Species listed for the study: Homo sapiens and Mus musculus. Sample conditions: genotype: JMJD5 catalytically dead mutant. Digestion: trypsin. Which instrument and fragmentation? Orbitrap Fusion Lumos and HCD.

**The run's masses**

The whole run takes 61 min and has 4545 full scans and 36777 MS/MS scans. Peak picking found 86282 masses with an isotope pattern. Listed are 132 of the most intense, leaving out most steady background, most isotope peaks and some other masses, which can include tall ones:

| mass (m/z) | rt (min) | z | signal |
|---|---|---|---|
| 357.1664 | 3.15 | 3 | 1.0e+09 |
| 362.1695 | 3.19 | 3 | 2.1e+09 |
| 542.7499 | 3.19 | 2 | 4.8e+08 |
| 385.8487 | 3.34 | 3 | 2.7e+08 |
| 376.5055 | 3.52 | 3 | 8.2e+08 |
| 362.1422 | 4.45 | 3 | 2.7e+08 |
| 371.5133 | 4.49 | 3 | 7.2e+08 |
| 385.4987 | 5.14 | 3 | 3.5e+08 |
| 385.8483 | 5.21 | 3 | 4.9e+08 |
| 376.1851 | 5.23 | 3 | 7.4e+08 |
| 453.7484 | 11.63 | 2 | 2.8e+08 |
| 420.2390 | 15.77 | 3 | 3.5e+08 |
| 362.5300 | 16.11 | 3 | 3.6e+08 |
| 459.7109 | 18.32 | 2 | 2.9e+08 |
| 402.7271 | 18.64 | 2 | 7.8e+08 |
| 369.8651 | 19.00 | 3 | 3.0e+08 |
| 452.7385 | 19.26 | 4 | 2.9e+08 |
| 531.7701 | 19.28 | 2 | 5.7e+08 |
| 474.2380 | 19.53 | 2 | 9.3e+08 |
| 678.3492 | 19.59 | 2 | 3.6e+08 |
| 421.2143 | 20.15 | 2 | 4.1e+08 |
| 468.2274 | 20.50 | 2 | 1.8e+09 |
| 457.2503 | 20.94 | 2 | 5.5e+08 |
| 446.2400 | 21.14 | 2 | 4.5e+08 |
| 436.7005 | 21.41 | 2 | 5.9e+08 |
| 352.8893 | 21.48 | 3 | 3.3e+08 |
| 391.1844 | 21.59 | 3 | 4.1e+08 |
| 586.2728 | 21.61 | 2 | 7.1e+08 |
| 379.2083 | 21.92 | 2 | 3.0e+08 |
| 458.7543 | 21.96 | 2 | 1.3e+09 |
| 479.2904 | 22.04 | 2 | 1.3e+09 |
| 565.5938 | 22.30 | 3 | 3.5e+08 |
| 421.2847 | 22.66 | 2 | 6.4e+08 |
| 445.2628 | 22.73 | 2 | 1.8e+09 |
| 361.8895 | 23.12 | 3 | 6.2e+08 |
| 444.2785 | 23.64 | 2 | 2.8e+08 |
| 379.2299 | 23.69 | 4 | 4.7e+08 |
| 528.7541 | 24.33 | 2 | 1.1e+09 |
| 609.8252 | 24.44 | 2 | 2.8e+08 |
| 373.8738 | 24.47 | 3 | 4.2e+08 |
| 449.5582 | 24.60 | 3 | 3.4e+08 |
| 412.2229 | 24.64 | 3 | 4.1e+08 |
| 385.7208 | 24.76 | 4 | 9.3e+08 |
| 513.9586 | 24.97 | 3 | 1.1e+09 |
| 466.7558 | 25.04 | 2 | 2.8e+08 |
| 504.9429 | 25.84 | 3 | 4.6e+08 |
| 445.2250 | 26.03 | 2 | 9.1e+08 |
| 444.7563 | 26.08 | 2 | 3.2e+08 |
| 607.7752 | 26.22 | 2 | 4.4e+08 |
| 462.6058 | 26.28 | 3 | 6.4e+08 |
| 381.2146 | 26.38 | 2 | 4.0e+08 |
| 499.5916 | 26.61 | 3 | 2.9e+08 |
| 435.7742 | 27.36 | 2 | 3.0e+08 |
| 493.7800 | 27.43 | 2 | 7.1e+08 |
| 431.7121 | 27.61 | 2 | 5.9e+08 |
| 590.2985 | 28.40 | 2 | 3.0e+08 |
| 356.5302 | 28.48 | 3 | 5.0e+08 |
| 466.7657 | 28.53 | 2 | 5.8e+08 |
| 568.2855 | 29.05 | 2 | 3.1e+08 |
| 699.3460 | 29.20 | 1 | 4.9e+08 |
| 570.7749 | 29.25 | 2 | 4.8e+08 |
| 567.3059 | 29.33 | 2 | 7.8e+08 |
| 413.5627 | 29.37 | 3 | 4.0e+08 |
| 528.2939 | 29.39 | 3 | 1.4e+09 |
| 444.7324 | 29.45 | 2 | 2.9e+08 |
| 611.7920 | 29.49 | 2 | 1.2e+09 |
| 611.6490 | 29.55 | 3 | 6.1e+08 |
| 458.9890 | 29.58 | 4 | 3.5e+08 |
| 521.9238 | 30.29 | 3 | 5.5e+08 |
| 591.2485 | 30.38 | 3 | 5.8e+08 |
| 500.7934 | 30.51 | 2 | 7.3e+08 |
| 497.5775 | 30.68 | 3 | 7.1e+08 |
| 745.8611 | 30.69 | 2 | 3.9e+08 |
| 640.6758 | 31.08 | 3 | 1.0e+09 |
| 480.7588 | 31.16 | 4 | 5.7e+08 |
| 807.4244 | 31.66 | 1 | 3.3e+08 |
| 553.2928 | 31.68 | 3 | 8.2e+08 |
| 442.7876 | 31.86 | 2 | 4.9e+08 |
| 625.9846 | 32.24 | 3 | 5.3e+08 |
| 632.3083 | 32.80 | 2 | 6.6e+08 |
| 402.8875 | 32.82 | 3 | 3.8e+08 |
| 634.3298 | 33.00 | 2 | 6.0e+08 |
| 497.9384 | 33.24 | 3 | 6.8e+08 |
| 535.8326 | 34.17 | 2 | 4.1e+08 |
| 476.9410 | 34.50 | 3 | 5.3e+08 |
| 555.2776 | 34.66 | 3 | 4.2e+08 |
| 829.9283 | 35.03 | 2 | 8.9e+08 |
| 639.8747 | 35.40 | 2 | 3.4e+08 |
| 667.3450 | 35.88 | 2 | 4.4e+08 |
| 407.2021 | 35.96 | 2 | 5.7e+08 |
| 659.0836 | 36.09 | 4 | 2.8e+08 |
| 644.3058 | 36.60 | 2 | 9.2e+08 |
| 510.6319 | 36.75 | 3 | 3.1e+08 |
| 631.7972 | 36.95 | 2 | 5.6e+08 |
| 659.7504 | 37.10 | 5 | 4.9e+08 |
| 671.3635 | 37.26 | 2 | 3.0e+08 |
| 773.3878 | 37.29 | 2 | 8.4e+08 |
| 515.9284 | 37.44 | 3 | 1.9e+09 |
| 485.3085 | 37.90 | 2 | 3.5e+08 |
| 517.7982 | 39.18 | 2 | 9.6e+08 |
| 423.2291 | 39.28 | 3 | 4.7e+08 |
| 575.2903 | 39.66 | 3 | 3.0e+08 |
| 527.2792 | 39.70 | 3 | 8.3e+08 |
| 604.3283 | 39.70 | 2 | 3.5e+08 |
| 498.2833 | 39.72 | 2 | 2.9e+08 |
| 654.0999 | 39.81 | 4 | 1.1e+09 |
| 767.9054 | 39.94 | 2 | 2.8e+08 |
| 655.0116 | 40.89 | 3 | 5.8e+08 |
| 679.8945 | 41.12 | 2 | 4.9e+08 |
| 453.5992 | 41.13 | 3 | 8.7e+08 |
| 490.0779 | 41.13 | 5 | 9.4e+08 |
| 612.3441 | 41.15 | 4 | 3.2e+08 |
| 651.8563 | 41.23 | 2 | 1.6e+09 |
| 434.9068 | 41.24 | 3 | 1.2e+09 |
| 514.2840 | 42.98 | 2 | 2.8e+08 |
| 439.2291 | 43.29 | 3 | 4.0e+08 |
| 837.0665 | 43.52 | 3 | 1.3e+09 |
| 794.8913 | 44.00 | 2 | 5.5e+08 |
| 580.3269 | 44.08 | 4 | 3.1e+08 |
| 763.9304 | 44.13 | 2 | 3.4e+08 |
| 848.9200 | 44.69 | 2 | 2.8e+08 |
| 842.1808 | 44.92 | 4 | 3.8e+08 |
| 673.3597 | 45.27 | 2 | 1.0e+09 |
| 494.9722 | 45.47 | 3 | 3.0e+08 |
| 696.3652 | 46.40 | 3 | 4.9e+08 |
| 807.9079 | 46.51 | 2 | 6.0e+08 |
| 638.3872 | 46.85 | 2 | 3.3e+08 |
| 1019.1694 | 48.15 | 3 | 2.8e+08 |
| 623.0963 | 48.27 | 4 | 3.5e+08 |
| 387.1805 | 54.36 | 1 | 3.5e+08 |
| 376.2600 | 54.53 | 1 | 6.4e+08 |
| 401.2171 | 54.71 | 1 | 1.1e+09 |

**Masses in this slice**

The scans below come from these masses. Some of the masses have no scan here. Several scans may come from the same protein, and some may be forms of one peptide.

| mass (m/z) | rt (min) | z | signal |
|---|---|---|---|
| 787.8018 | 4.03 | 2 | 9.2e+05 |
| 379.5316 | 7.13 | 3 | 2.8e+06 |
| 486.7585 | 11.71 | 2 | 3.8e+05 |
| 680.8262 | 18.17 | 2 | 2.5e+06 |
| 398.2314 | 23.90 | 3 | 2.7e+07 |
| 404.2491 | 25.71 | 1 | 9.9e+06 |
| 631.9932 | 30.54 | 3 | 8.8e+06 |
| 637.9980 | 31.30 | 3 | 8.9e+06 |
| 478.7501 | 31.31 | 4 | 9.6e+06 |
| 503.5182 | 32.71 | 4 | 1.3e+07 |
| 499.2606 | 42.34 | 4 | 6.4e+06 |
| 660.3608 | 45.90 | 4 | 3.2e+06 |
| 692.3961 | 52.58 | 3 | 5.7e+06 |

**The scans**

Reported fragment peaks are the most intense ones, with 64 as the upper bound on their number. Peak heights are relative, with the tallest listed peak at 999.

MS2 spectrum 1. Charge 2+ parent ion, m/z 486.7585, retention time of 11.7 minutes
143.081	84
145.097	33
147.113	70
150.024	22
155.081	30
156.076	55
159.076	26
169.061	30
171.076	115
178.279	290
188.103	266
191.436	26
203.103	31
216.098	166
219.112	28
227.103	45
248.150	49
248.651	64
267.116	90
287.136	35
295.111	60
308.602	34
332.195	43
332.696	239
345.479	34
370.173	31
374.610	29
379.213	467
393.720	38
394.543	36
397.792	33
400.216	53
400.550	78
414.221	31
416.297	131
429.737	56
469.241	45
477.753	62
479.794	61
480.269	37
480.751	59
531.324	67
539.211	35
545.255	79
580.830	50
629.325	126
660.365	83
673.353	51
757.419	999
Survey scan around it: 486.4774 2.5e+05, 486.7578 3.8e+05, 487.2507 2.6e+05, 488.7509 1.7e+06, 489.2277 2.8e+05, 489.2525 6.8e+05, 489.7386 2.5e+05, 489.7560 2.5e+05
Peak annotations: 147.113 (y1); 188.103 (a2); 216.098 (b2); 227.103 (int. PE); 379.213 (y6++); 416.297 (y3); 429.737 (y7++); 477.753 (p-H2O++); 531.324 (y4); 539.211 (b5-H2O); 660.365 (y5); 757.419 (y6)
Best match: NTPEDLRK
Reliability: very strong, 99%
Protein: Homeobox protein cut-like 1 (CUX1, P39880)

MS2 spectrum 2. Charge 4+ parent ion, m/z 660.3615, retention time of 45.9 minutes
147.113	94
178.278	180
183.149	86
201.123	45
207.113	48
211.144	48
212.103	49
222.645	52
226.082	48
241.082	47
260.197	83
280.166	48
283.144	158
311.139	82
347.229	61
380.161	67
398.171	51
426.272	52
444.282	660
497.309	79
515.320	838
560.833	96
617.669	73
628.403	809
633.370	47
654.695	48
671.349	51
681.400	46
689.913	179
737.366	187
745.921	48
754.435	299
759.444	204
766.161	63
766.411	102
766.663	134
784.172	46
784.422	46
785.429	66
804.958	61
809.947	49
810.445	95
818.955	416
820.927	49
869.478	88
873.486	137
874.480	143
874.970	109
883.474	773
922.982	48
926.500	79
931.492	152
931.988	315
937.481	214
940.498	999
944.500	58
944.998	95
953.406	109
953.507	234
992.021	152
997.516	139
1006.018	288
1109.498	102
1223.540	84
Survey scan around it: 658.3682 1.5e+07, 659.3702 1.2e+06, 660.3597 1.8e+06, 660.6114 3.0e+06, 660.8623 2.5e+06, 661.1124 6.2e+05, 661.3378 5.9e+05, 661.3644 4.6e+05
Peak annotations: 147.113 (y1); 201.123 (int. SL); 222.645 (y4++); 260.197 (y2); 347.229 (y3); 426.272 (y4-H2O); 444.282 (y4); 497.309 (y5-H2O); 515.320 (y5); 628.403 (y6); 633.370 (b10++); 681.400 (b11-NH3++); 689.913 (b11++); 745.921 (b12-NH3++); 754.435 (b12++); 759.444 (y7); 809.947 (b13-H2O++); 810.445 (b13-NH3++); 818.955 (b13++); 869.478 (y15-H2O++); 873.486 (y8); 874.970 (b14-NH3++); 931.492 (b15-H2O++); 931.988 (b15-NH3++); 940.498 (b15++); 1006.018 (b16++)
Best match: QLRELQDLRLIEEENMLAPSLK
Reliability: very strong, 99%
Protein: Gamma-tubulin complex component 4 (TUBGCP4, Q9UGJ1)

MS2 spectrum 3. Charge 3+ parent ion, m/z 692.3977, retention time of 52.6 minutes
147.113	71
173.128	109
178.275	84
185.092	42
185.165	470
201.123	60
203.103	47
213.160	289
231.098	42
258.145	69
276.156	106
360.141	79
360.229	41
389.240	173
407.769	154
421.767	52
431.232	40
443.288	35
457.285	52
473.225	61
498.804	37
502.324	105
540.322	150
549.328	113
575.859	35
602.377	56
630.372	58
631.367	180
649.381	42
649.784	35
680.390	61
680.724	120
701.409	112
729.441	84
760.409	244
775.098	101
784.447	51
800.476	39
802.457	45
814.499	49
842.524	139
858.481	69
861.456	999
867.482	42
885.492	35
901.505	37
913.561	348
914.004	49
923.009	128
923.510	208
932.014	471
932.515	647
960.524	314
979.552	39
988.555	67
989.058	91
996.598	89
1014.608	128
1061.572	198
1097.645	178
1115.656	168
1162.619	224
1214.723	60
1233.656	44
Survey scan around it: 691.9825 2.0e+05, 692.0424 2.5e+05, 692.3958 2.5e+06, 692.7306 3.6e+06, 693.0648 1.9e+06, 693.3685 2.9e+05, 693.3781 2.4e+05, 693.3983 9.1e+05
Peak annotations: 147.113 (y1); 173.128 (int. TV-CO); 185.092 (int. TT-H2O); 185.165 (a2); 201.123 (int. TV); 203.103 (int. TT); 213.160 (b2); 231.098 (int. TE); 258.145 (y2-H2O); 276.156 (y2); 360.141 (int. TEE); 360.229 (b3); 389.240 (y3); 421.767 (b7++); 431.232 (y7++); 457.285 (b8++); 473.225 (int. TEEI); 498.804 (b9-H2O++); 502.324 (y4); 549.328 (b10-H2O++); 631.367 (y5); 649.381 (b12-H2O++); 729.441 (b6); 760.409 (y6); 842.524 (b7); 858.481 (y15++); 861.456 (y7); 913.561 (b8); 923.009 (y16-H2O++); 923.510 (y16-NH3++); 932.014 (y16++); 932.515 (y16++ 13C); 960.524 (y8); 979.552 (y17-H2O++); 988.555 (y17++); 989.058 (y17++ 13C); 996.598 (b9-H2O); 1014.608 (b9); 1061.572 (y9); 1097.645 (b10-H2O); 1115.656 (b10); 1162.619 (y10); 1214.723 (b11); 1233.656 (y11)
Best match: VLFVRNLATTVTEEILEK
Reliability: very strong, 99%
Protein: Heterogeneous nuclear ribonucleoprotein R (HNRNPR, O43390)

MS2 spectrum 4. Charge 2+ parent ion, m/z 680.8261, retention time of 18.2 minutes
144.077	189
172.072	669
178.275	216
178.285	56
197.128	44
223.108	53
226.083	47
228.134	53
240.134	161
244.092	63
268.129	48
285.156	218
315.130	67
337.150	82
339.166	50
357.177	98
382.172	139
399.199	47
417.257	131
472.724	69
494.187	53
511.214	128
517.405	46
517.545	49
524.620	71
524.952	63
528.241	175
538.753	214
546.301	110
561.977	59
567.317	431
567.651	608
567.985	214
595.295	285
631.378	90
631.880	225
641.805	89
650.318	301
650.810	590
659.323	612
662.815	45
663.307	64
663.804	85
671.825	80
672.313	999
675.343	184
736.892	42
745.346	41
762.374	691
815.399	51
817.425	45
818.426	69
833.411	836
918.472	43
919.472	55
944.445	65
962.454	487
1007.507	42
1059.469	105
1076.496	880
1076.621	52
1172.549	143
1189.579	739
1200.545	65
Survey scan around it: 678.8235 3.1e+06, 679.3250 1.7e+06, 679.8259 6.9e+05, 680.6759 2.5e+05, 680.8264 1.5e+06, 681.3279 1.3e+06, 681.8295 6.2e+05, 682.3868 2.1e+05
Peak annotations: 144.077 (a1); 172.072 (b1); 226.083 (int. NE-H2O); 228.134 (int. LN); 244.092 (int. NE); 268.129 (b2-NH3); 285.156 (b2); 315.130 (int. NEA); 339.166 (int. LNE-H2O); 357.177 (int. LNE); 382.172 (b3-NH3); 399.199 (b3); 417.257 (y3); 472.724 (y8-H2O++); 511.214 (b4-NH3); 528.241 (b4); 538.753 (y9++); 546.301 (y4); 595.295 (y10++); 671.825 (p-H2O++); 672.313 (p-NH3++); 675.343 (y5); 745.346 (y6-NH3); 762.374 (y6); 815.399 (y7-H2O); 833.411 (y7); 944.445 (y8-H2O); 962.454 (y8); 1059.469 (y9-NH3); 1076.496 (y9); 1172.549 (y10-NH3); 1189.579 (y10)
Best match: (carb)-QLNEASEENRK
Reliability: strong, 85%
Protein: Coiled-coil domain-containing protein 138 (CCDC138, Q96M89)

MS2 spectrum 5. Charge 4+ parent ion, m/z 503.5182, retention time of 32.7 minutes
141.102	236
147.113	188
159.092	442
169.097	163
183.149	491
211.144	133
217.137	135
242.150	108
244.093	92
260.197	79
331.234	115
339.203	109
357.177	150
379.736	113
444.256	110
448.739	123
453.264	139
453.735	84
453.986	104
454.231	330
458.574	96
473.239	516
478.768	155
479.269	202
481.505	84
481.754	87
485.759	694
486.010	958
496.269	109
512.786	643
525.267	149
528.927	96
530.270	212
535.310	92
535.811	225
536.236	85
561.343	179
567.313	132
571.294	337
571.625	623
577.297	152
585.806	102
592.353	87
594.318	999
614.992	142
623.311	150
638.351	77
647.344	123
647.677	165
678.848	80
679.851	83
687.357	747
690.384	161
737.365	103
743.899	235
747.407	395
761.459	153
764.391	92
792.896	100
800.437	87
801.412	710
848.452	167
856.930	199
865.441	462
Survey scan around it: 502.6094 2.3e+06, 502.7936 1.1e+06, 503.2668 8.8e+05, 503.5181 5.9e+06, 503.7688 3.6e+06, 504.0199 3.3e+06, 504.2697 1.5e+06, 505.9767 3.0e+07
Peak annotations: 141.102 (a2); 147.113 (y1); 159.092 (imm. W); 169.097 (b2); 183.149 (int. PI-CO); 211.144 (int. PI); 242.150 (int. IQ); 244.093 (int. QD); 339.203 (int. PIQ); 357.177 (int. IQD); 379.736 (y6++); 444.256 (y7++); 454.231 (int. PIQD); 458.574 (y10+++); 485.759 (y15++++); 486.010 (y15++++ 13C); 496.269 (y11+++); 512.786 (y8++); 525.267 (b5); 567.313 (int. PIQDI); 577.297 (y13+++); 585.806 (y9-NH3++); 594.318 (y9++); 614.992 (y14+++); 638.351 (b6); 647.344 (y15+++); 647.677 (y15+++ 13C); 678.848 (y10-NH3++); 687.357 (y10++); 743.899 (y11++); 792.896 (y12-NH3++); 801.412 (y12++); 856.930 (y13-NH3++); 865.441 (y13++)
Best match: APIQDIWYHEDRIRAK
Reliability: very strong, 99%
Protein: Small ribosomal subunit protein mS23 (MRPS23, Q9Y3D9)

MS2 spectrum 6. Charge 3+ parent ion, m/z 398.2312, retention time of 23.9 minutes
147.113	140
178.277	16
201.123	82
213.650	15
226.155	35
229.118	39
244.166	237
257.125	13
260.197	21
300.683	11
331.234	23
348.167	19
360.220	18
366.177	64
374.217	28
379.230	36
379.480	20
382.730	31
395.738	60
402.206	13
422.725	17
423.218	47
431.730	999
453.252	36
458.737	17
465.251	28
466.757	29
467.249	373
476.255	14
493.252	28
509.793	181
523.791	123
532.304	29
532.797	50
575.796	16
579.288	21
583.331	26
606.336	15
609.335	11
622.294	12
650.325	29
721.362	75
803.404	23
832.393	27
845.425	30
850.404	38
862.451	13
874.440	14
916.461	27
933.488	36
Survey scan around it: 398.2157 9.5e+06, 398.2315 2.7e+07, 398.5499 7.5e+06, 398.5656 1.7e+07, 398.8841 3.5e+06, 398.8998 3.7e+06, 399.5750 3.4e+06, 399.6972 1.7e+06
Peak annotations: 147.113 (y1); 213.650 (b3++); 260.197 (y2); 300.683 (b5++); 331.234 (y3); 374.217 (b6++); 422.725 (b7-H2O++); 423.218 (b7-NH3++); 431.730 (b7++); 458.737 (b8-NH3++); 467.249 (b8++); 509.793 (y9-H2O++); 523.791 (b9++); 583.331 (b5-NH3); 845.425 (b7-NH3); 862.451 (b7); 916.461 (b8-NH3); 933.488 (b8)
Best match: RLRSSFDALK
Reliability: very strong, 99%
Protein: Coiled-coil domain-containing protein 138 (CCDC138, Q96M89)

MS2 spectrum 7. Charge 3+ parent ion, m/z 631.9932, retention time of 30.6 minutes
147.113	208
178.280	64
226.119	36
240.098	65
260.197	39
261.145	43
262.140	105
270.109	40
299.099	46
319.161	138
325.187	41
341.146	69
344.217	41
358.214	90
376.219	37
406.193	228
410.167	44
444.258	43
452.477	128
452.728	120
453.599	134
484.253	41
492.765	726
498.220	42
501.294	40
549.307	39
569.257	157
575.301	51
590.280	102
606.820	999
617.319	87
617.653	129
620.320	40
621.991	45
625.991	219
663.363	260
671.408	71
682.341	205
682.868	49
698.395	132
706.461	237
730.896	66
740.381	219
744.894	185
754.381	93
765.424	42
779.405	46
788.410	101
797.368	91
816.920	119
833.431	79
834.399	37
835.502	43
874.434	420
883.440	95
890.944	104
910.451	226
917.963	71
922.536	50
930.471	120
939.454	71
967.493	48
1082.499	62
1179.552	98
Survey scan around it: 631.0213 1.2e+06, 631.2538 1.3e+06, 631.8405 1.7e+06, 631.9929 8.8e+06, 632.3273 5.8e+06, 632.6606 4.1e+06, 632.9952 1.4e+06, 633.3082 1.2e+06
Peak annotations: 147.113 (y1); 262.140 (y2); 270.109 (int. PGD); 319.161 (y3); 358.214 (b6++); 406.193 (y4); 484.253 (b9-NH3++); 492.765 (b9++); 498.220 (int. PGDLD); 549.307 (b10++); 569.257 (y5); 590.280 (y11++); 606.820 (b11++); 625.991 (p-H2O+++); 663.363 (b12++); 682.341 (y6); 698.395 (b6-NH3); 744.894 (b13++); 779.405 (b14-H2O++); 788.410 (b14++); 797.368 (y7); 816.920 (b15++); 874.434 (b16++); 910.451 (y8); 967.493 (b9-NH3); 1082.499 (y10); 1179.552 (y11)
Best match: RRTLTSPGDLDIYSGDK
Reliability: very strong, 99%
Protein: Coiled-coil domain-containing protein 138 (CCDC138, Q96M89)

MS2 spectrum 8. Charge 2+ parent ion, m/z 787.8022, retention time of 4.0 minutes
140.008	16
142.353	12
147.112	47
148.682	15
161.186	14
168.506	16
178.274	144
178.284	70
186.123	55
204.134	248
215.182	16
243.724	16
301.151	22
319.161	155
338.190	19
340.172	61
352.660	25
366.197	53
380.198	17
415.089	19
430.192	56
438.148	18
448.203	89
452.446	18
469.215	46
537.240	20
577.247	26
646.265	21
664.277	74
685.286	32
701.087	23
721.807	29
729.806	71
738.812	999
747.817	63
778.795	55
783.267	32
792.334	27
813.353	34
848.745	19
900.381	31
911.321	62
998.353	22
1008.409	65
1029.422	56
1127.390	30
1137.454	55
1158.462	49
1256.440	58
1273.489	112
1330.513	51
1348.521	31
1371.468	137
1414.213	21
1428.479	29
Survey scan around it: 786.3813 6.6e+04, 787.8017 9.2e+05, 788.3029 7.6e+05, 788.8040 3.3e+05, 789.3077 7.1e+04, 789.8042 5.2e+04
Peak annotations: 147.112 (y1); 186.123 (y2-H2O); 204.134 (y2); 301.151 (y3-H2O); 319.161 (y3); 340.172 (b4-H3PO4); 430.192 (y4-H2O); 438.148 (b4); 448.203 (y4); 469.215 (b5-H3PO4); 577.247 (y5); 646.265 (y6-H2O); 664.277 (y6); 685.286 (b7-H3PO4); 738.812 (p-H3PO4++); 778.795 (p-H2O++); 783.267 (b7); 792.334 (y7); 813.353 (b8-H3PO4); 900.381 (b9-H3PO4); 911.321 (b8); 998.353 (b9); 1008.409 (y9); 1029.422 (b10-H3PO4); 1127.390 (b10); 1137.454 (y10); 1158.462 (b11-H3PO4); 1256.440 (b11); 1273.489 (b12-H3PO4); 1330.513 (b13-H3PO4); 1371.468 (b12); 1428.479 (b13)
Best match: GRGS(ph)ESEQSEEDGK
Reliability: very strong, 98%
Protein: AP-3 complex subunit beta-2 (AP3B2, Q13367)

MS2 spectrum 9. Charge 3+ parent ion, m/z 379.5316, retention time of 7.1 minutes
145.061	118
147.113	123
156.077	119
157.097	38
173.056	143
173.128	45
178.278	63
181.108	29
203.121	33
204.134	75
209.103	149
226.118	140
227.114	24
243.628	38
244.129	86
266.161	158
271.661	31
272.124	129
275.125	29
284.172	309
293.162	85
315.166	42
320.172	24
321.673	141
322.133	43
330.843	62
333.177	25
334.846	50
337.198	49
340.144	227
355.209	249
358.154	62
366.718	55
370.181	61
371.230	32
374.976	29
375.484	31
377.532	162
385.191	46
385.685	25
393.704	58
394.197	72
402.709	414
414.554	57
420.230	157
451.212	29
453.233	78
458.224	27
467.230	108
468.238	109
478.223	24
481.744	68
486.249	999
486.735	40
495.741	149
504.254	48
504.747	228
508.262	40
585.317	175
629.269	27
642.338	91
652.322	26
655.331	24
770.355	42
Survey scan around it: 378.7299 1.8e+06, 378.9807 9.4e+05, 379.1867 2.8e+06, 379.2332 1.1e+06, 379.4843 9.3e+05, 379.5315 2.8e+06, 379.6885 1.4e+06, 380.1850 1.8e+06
Peak annotations: 147.113 (y1); 204.134 (y2); 271.661 (b4++); 315.166 (y3-H2O); 333.177 (y3); 393.704 (b6-H2O++); 394.197 (b6-NH3++); 402.709 (b6++); 458.224 (b7-H2O++); 467.230 (b7++); 486.735 (b8-H2O++); 495.741 (b8++)
Best match: QTRRFDEGK
Reliability: strong, 95%
Protein: Calponin-3 (CNN3, Q15417)
Probable second peptide in the scan: DGVMAHK (2+, m/z 379.19): 173.056 (b2); 272.124 (b3); 284.172 (y2); 355.209 (y3); 486.249 (y4); 585.317 (y5); 642.338 (y6)

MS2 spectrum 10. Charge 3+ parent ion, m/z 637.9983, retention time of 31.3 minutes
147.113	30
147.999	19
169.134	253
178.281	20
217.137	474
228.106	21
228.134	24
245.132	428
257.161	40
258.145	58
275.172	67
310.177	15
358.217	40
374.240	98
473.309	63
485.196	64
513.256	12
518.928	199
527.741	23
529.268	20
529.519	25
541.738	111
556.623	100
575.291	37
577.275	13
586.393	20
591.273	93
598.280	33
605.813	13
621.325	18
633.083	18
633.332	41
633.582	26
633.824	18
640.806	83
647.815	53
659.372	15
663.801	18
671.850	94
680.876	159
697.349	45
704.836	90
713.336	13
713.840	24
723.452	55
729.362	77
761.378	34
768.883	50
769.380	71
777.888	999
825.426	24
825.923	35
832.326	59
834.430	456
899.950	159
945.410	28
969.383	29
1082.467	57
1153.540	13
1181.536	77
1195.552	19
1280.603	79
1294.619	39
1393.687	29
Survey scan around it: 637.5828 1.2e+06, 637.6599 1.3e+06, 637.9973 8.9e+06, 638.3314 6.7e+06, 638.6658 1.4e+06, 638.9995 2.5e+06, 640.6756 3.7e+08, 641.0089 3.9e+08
Peak annotations: 147.113 (y1); 217.137 (a2); 228.134 (int. VQ); 245.132 (b2); 257.161 (y2-H2O); 258.145 (y2-NH3); 275.172 (y2); 358.217 (b3); 374.240 (y3); 473.309 (y4); 518.928 (y13+++); 556.623 (y14+++); 586.393 (y5); 621.325 (y10++); 663.801 (b11++); 671.850 (y11++); 723.452 (y6); 729.362 (y12++); 768.883 (y13-H2O++); 769.380 (y13-NH3++); 777.888 (y13++); 825.426 (y14-H2O++); 825.923 (y14-NH3++); 834.430 (y14++); 899.950 (y15++)
Best match: LMLPDTC(cam)RSDHIVVQK
Reliability: very strong, 99%
Protein: AP-3 complex subunit beta-2 (AP3B2, Q13367)

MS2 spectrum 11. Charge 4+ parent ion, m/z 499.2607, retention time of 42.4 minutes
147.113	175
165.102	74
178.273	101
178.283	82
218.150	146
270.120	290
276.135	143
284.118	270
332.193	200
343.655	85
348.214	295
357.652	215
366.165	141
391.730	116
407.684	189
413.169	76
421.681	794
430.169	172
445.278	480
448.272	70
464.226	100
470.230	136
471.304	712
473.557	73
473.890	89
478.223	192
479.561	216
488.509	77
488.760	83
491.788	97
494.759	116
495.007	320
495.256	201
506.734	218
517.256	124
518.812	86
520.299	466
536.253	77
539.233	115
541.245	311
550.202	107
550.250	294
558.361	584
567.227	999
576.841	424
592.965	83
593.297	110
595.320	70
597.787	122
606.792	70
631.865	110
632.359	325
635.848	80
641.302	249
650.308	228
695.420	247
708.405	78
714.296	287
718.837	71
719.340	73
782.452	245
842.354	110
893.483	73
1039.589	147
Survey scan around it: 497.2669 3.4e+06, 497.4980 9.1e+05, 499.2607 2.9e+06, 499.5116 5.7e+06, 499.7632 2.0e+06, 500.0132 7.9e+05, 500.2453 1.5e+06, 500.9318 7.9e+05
Peak annotations: 147.113 (y1); 218.150 (y2); 276.135 (int. FQ); 284.118 (b4++); 332.193 (y3); 348.214 (y6++); 357.652 (b5++); 391.730 (y7++); 413.169 (b6-NH3++); 421.681 (b6++); 430.169 (b3); 445.278 (y4); 448.272 (y8++); 478.223 (b7++); 479.561 (b12+++); 491.788 (y9++); 494.759 (p-H2O++++); 495.007 (p-NH3++++); 495.256 (p-NH3++++ 13C); 506.734 (b8++); 517.256 (b13+++); 520.299 (y10++); 539.233 (a4); 541.245 (b9-H2O++); 550.202 (b4-NH3); 550.250 (b9++); 558.361 (y5); 567.227 (b4); 576.841 (y11++); 592.965 (b15+++); 593.297 (b15+++ 13C); 597.787 (b10-H2O++); 606.792 (b10++); 631.865 (y12-H2O++); 632.359 (y12-NH3++); 641.302 (b11-H2O++); 650.308 (b11++); 695.420 (y6); 714.296 (b5); 718.837 (b12++); 719.340 (b12++ 13C); 782.452 (y7); 842.354 (b6); 1039.589 (y10)
Best match: (carb)-DRDHFQLGSLSHLLNAK
Reliability: moderate, 80%
Protein: AP-3 complex subunit beta-2 (AP3B2, Q13367), if the peptide is right

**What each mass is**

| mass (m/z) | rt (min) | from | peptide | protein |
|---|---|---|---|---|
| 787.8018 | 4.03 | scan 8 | GRGS(ph)ESEQSEEDGK | AP3B2 |
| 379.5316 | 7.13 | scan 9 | QTRRFDEGK | CNN3 |
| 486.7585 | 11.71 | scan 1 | NTPEDLRK | CUX1 |
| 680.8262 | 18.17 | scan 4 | (carb)-QLNEASEENRK | CCDC138 |
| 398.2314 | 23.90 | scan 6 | RLRSSFDALK | CCDC138 |
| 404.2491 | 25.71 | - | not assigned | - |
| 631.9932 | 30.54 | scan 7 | RRTLTSPGDLDIYSGDK | CCDC138 |
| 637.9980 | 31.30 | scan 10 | LMLPDTC(cam)RSDHIVVQK | AP3B2 |
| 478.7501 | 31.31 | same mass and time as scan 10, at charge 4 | LMLPDTC(cam)RSDHIVVQK | AP3B2 |
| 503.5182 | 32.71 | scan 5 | APIQDIWYHEDRIRAK | MRPS23 |
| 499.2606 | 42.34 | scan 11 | (carb)-DRDHFQLGSLSHLLNAK (uncertain) | AP3B2, if the peptide is right |
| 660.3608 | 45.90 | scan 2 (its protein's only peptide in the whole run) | QLRELQDLRLIEEENMLAPSLK | TUBGCP4 (rests on one peptide) |
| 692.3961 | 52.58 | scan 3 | VLFVRNLATTVTEEILEK | HNRNPR |

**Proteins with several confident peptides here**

- Scans 4, 6 and 7: 3 peptides of Coiled-coil domain-containing protein 138 (CCDC138, Q96M89). These scans cover residues 44-60, 267-276 and 285-295 of its 665 residues.
- Scans 8 and 10: 2 peptides of AP-3 complex subunit beta-2 (AP3B2, Q13367). These scans cover residues 730-743 and 999-1014 of its 1082 residues. Scan 11 may belong here too.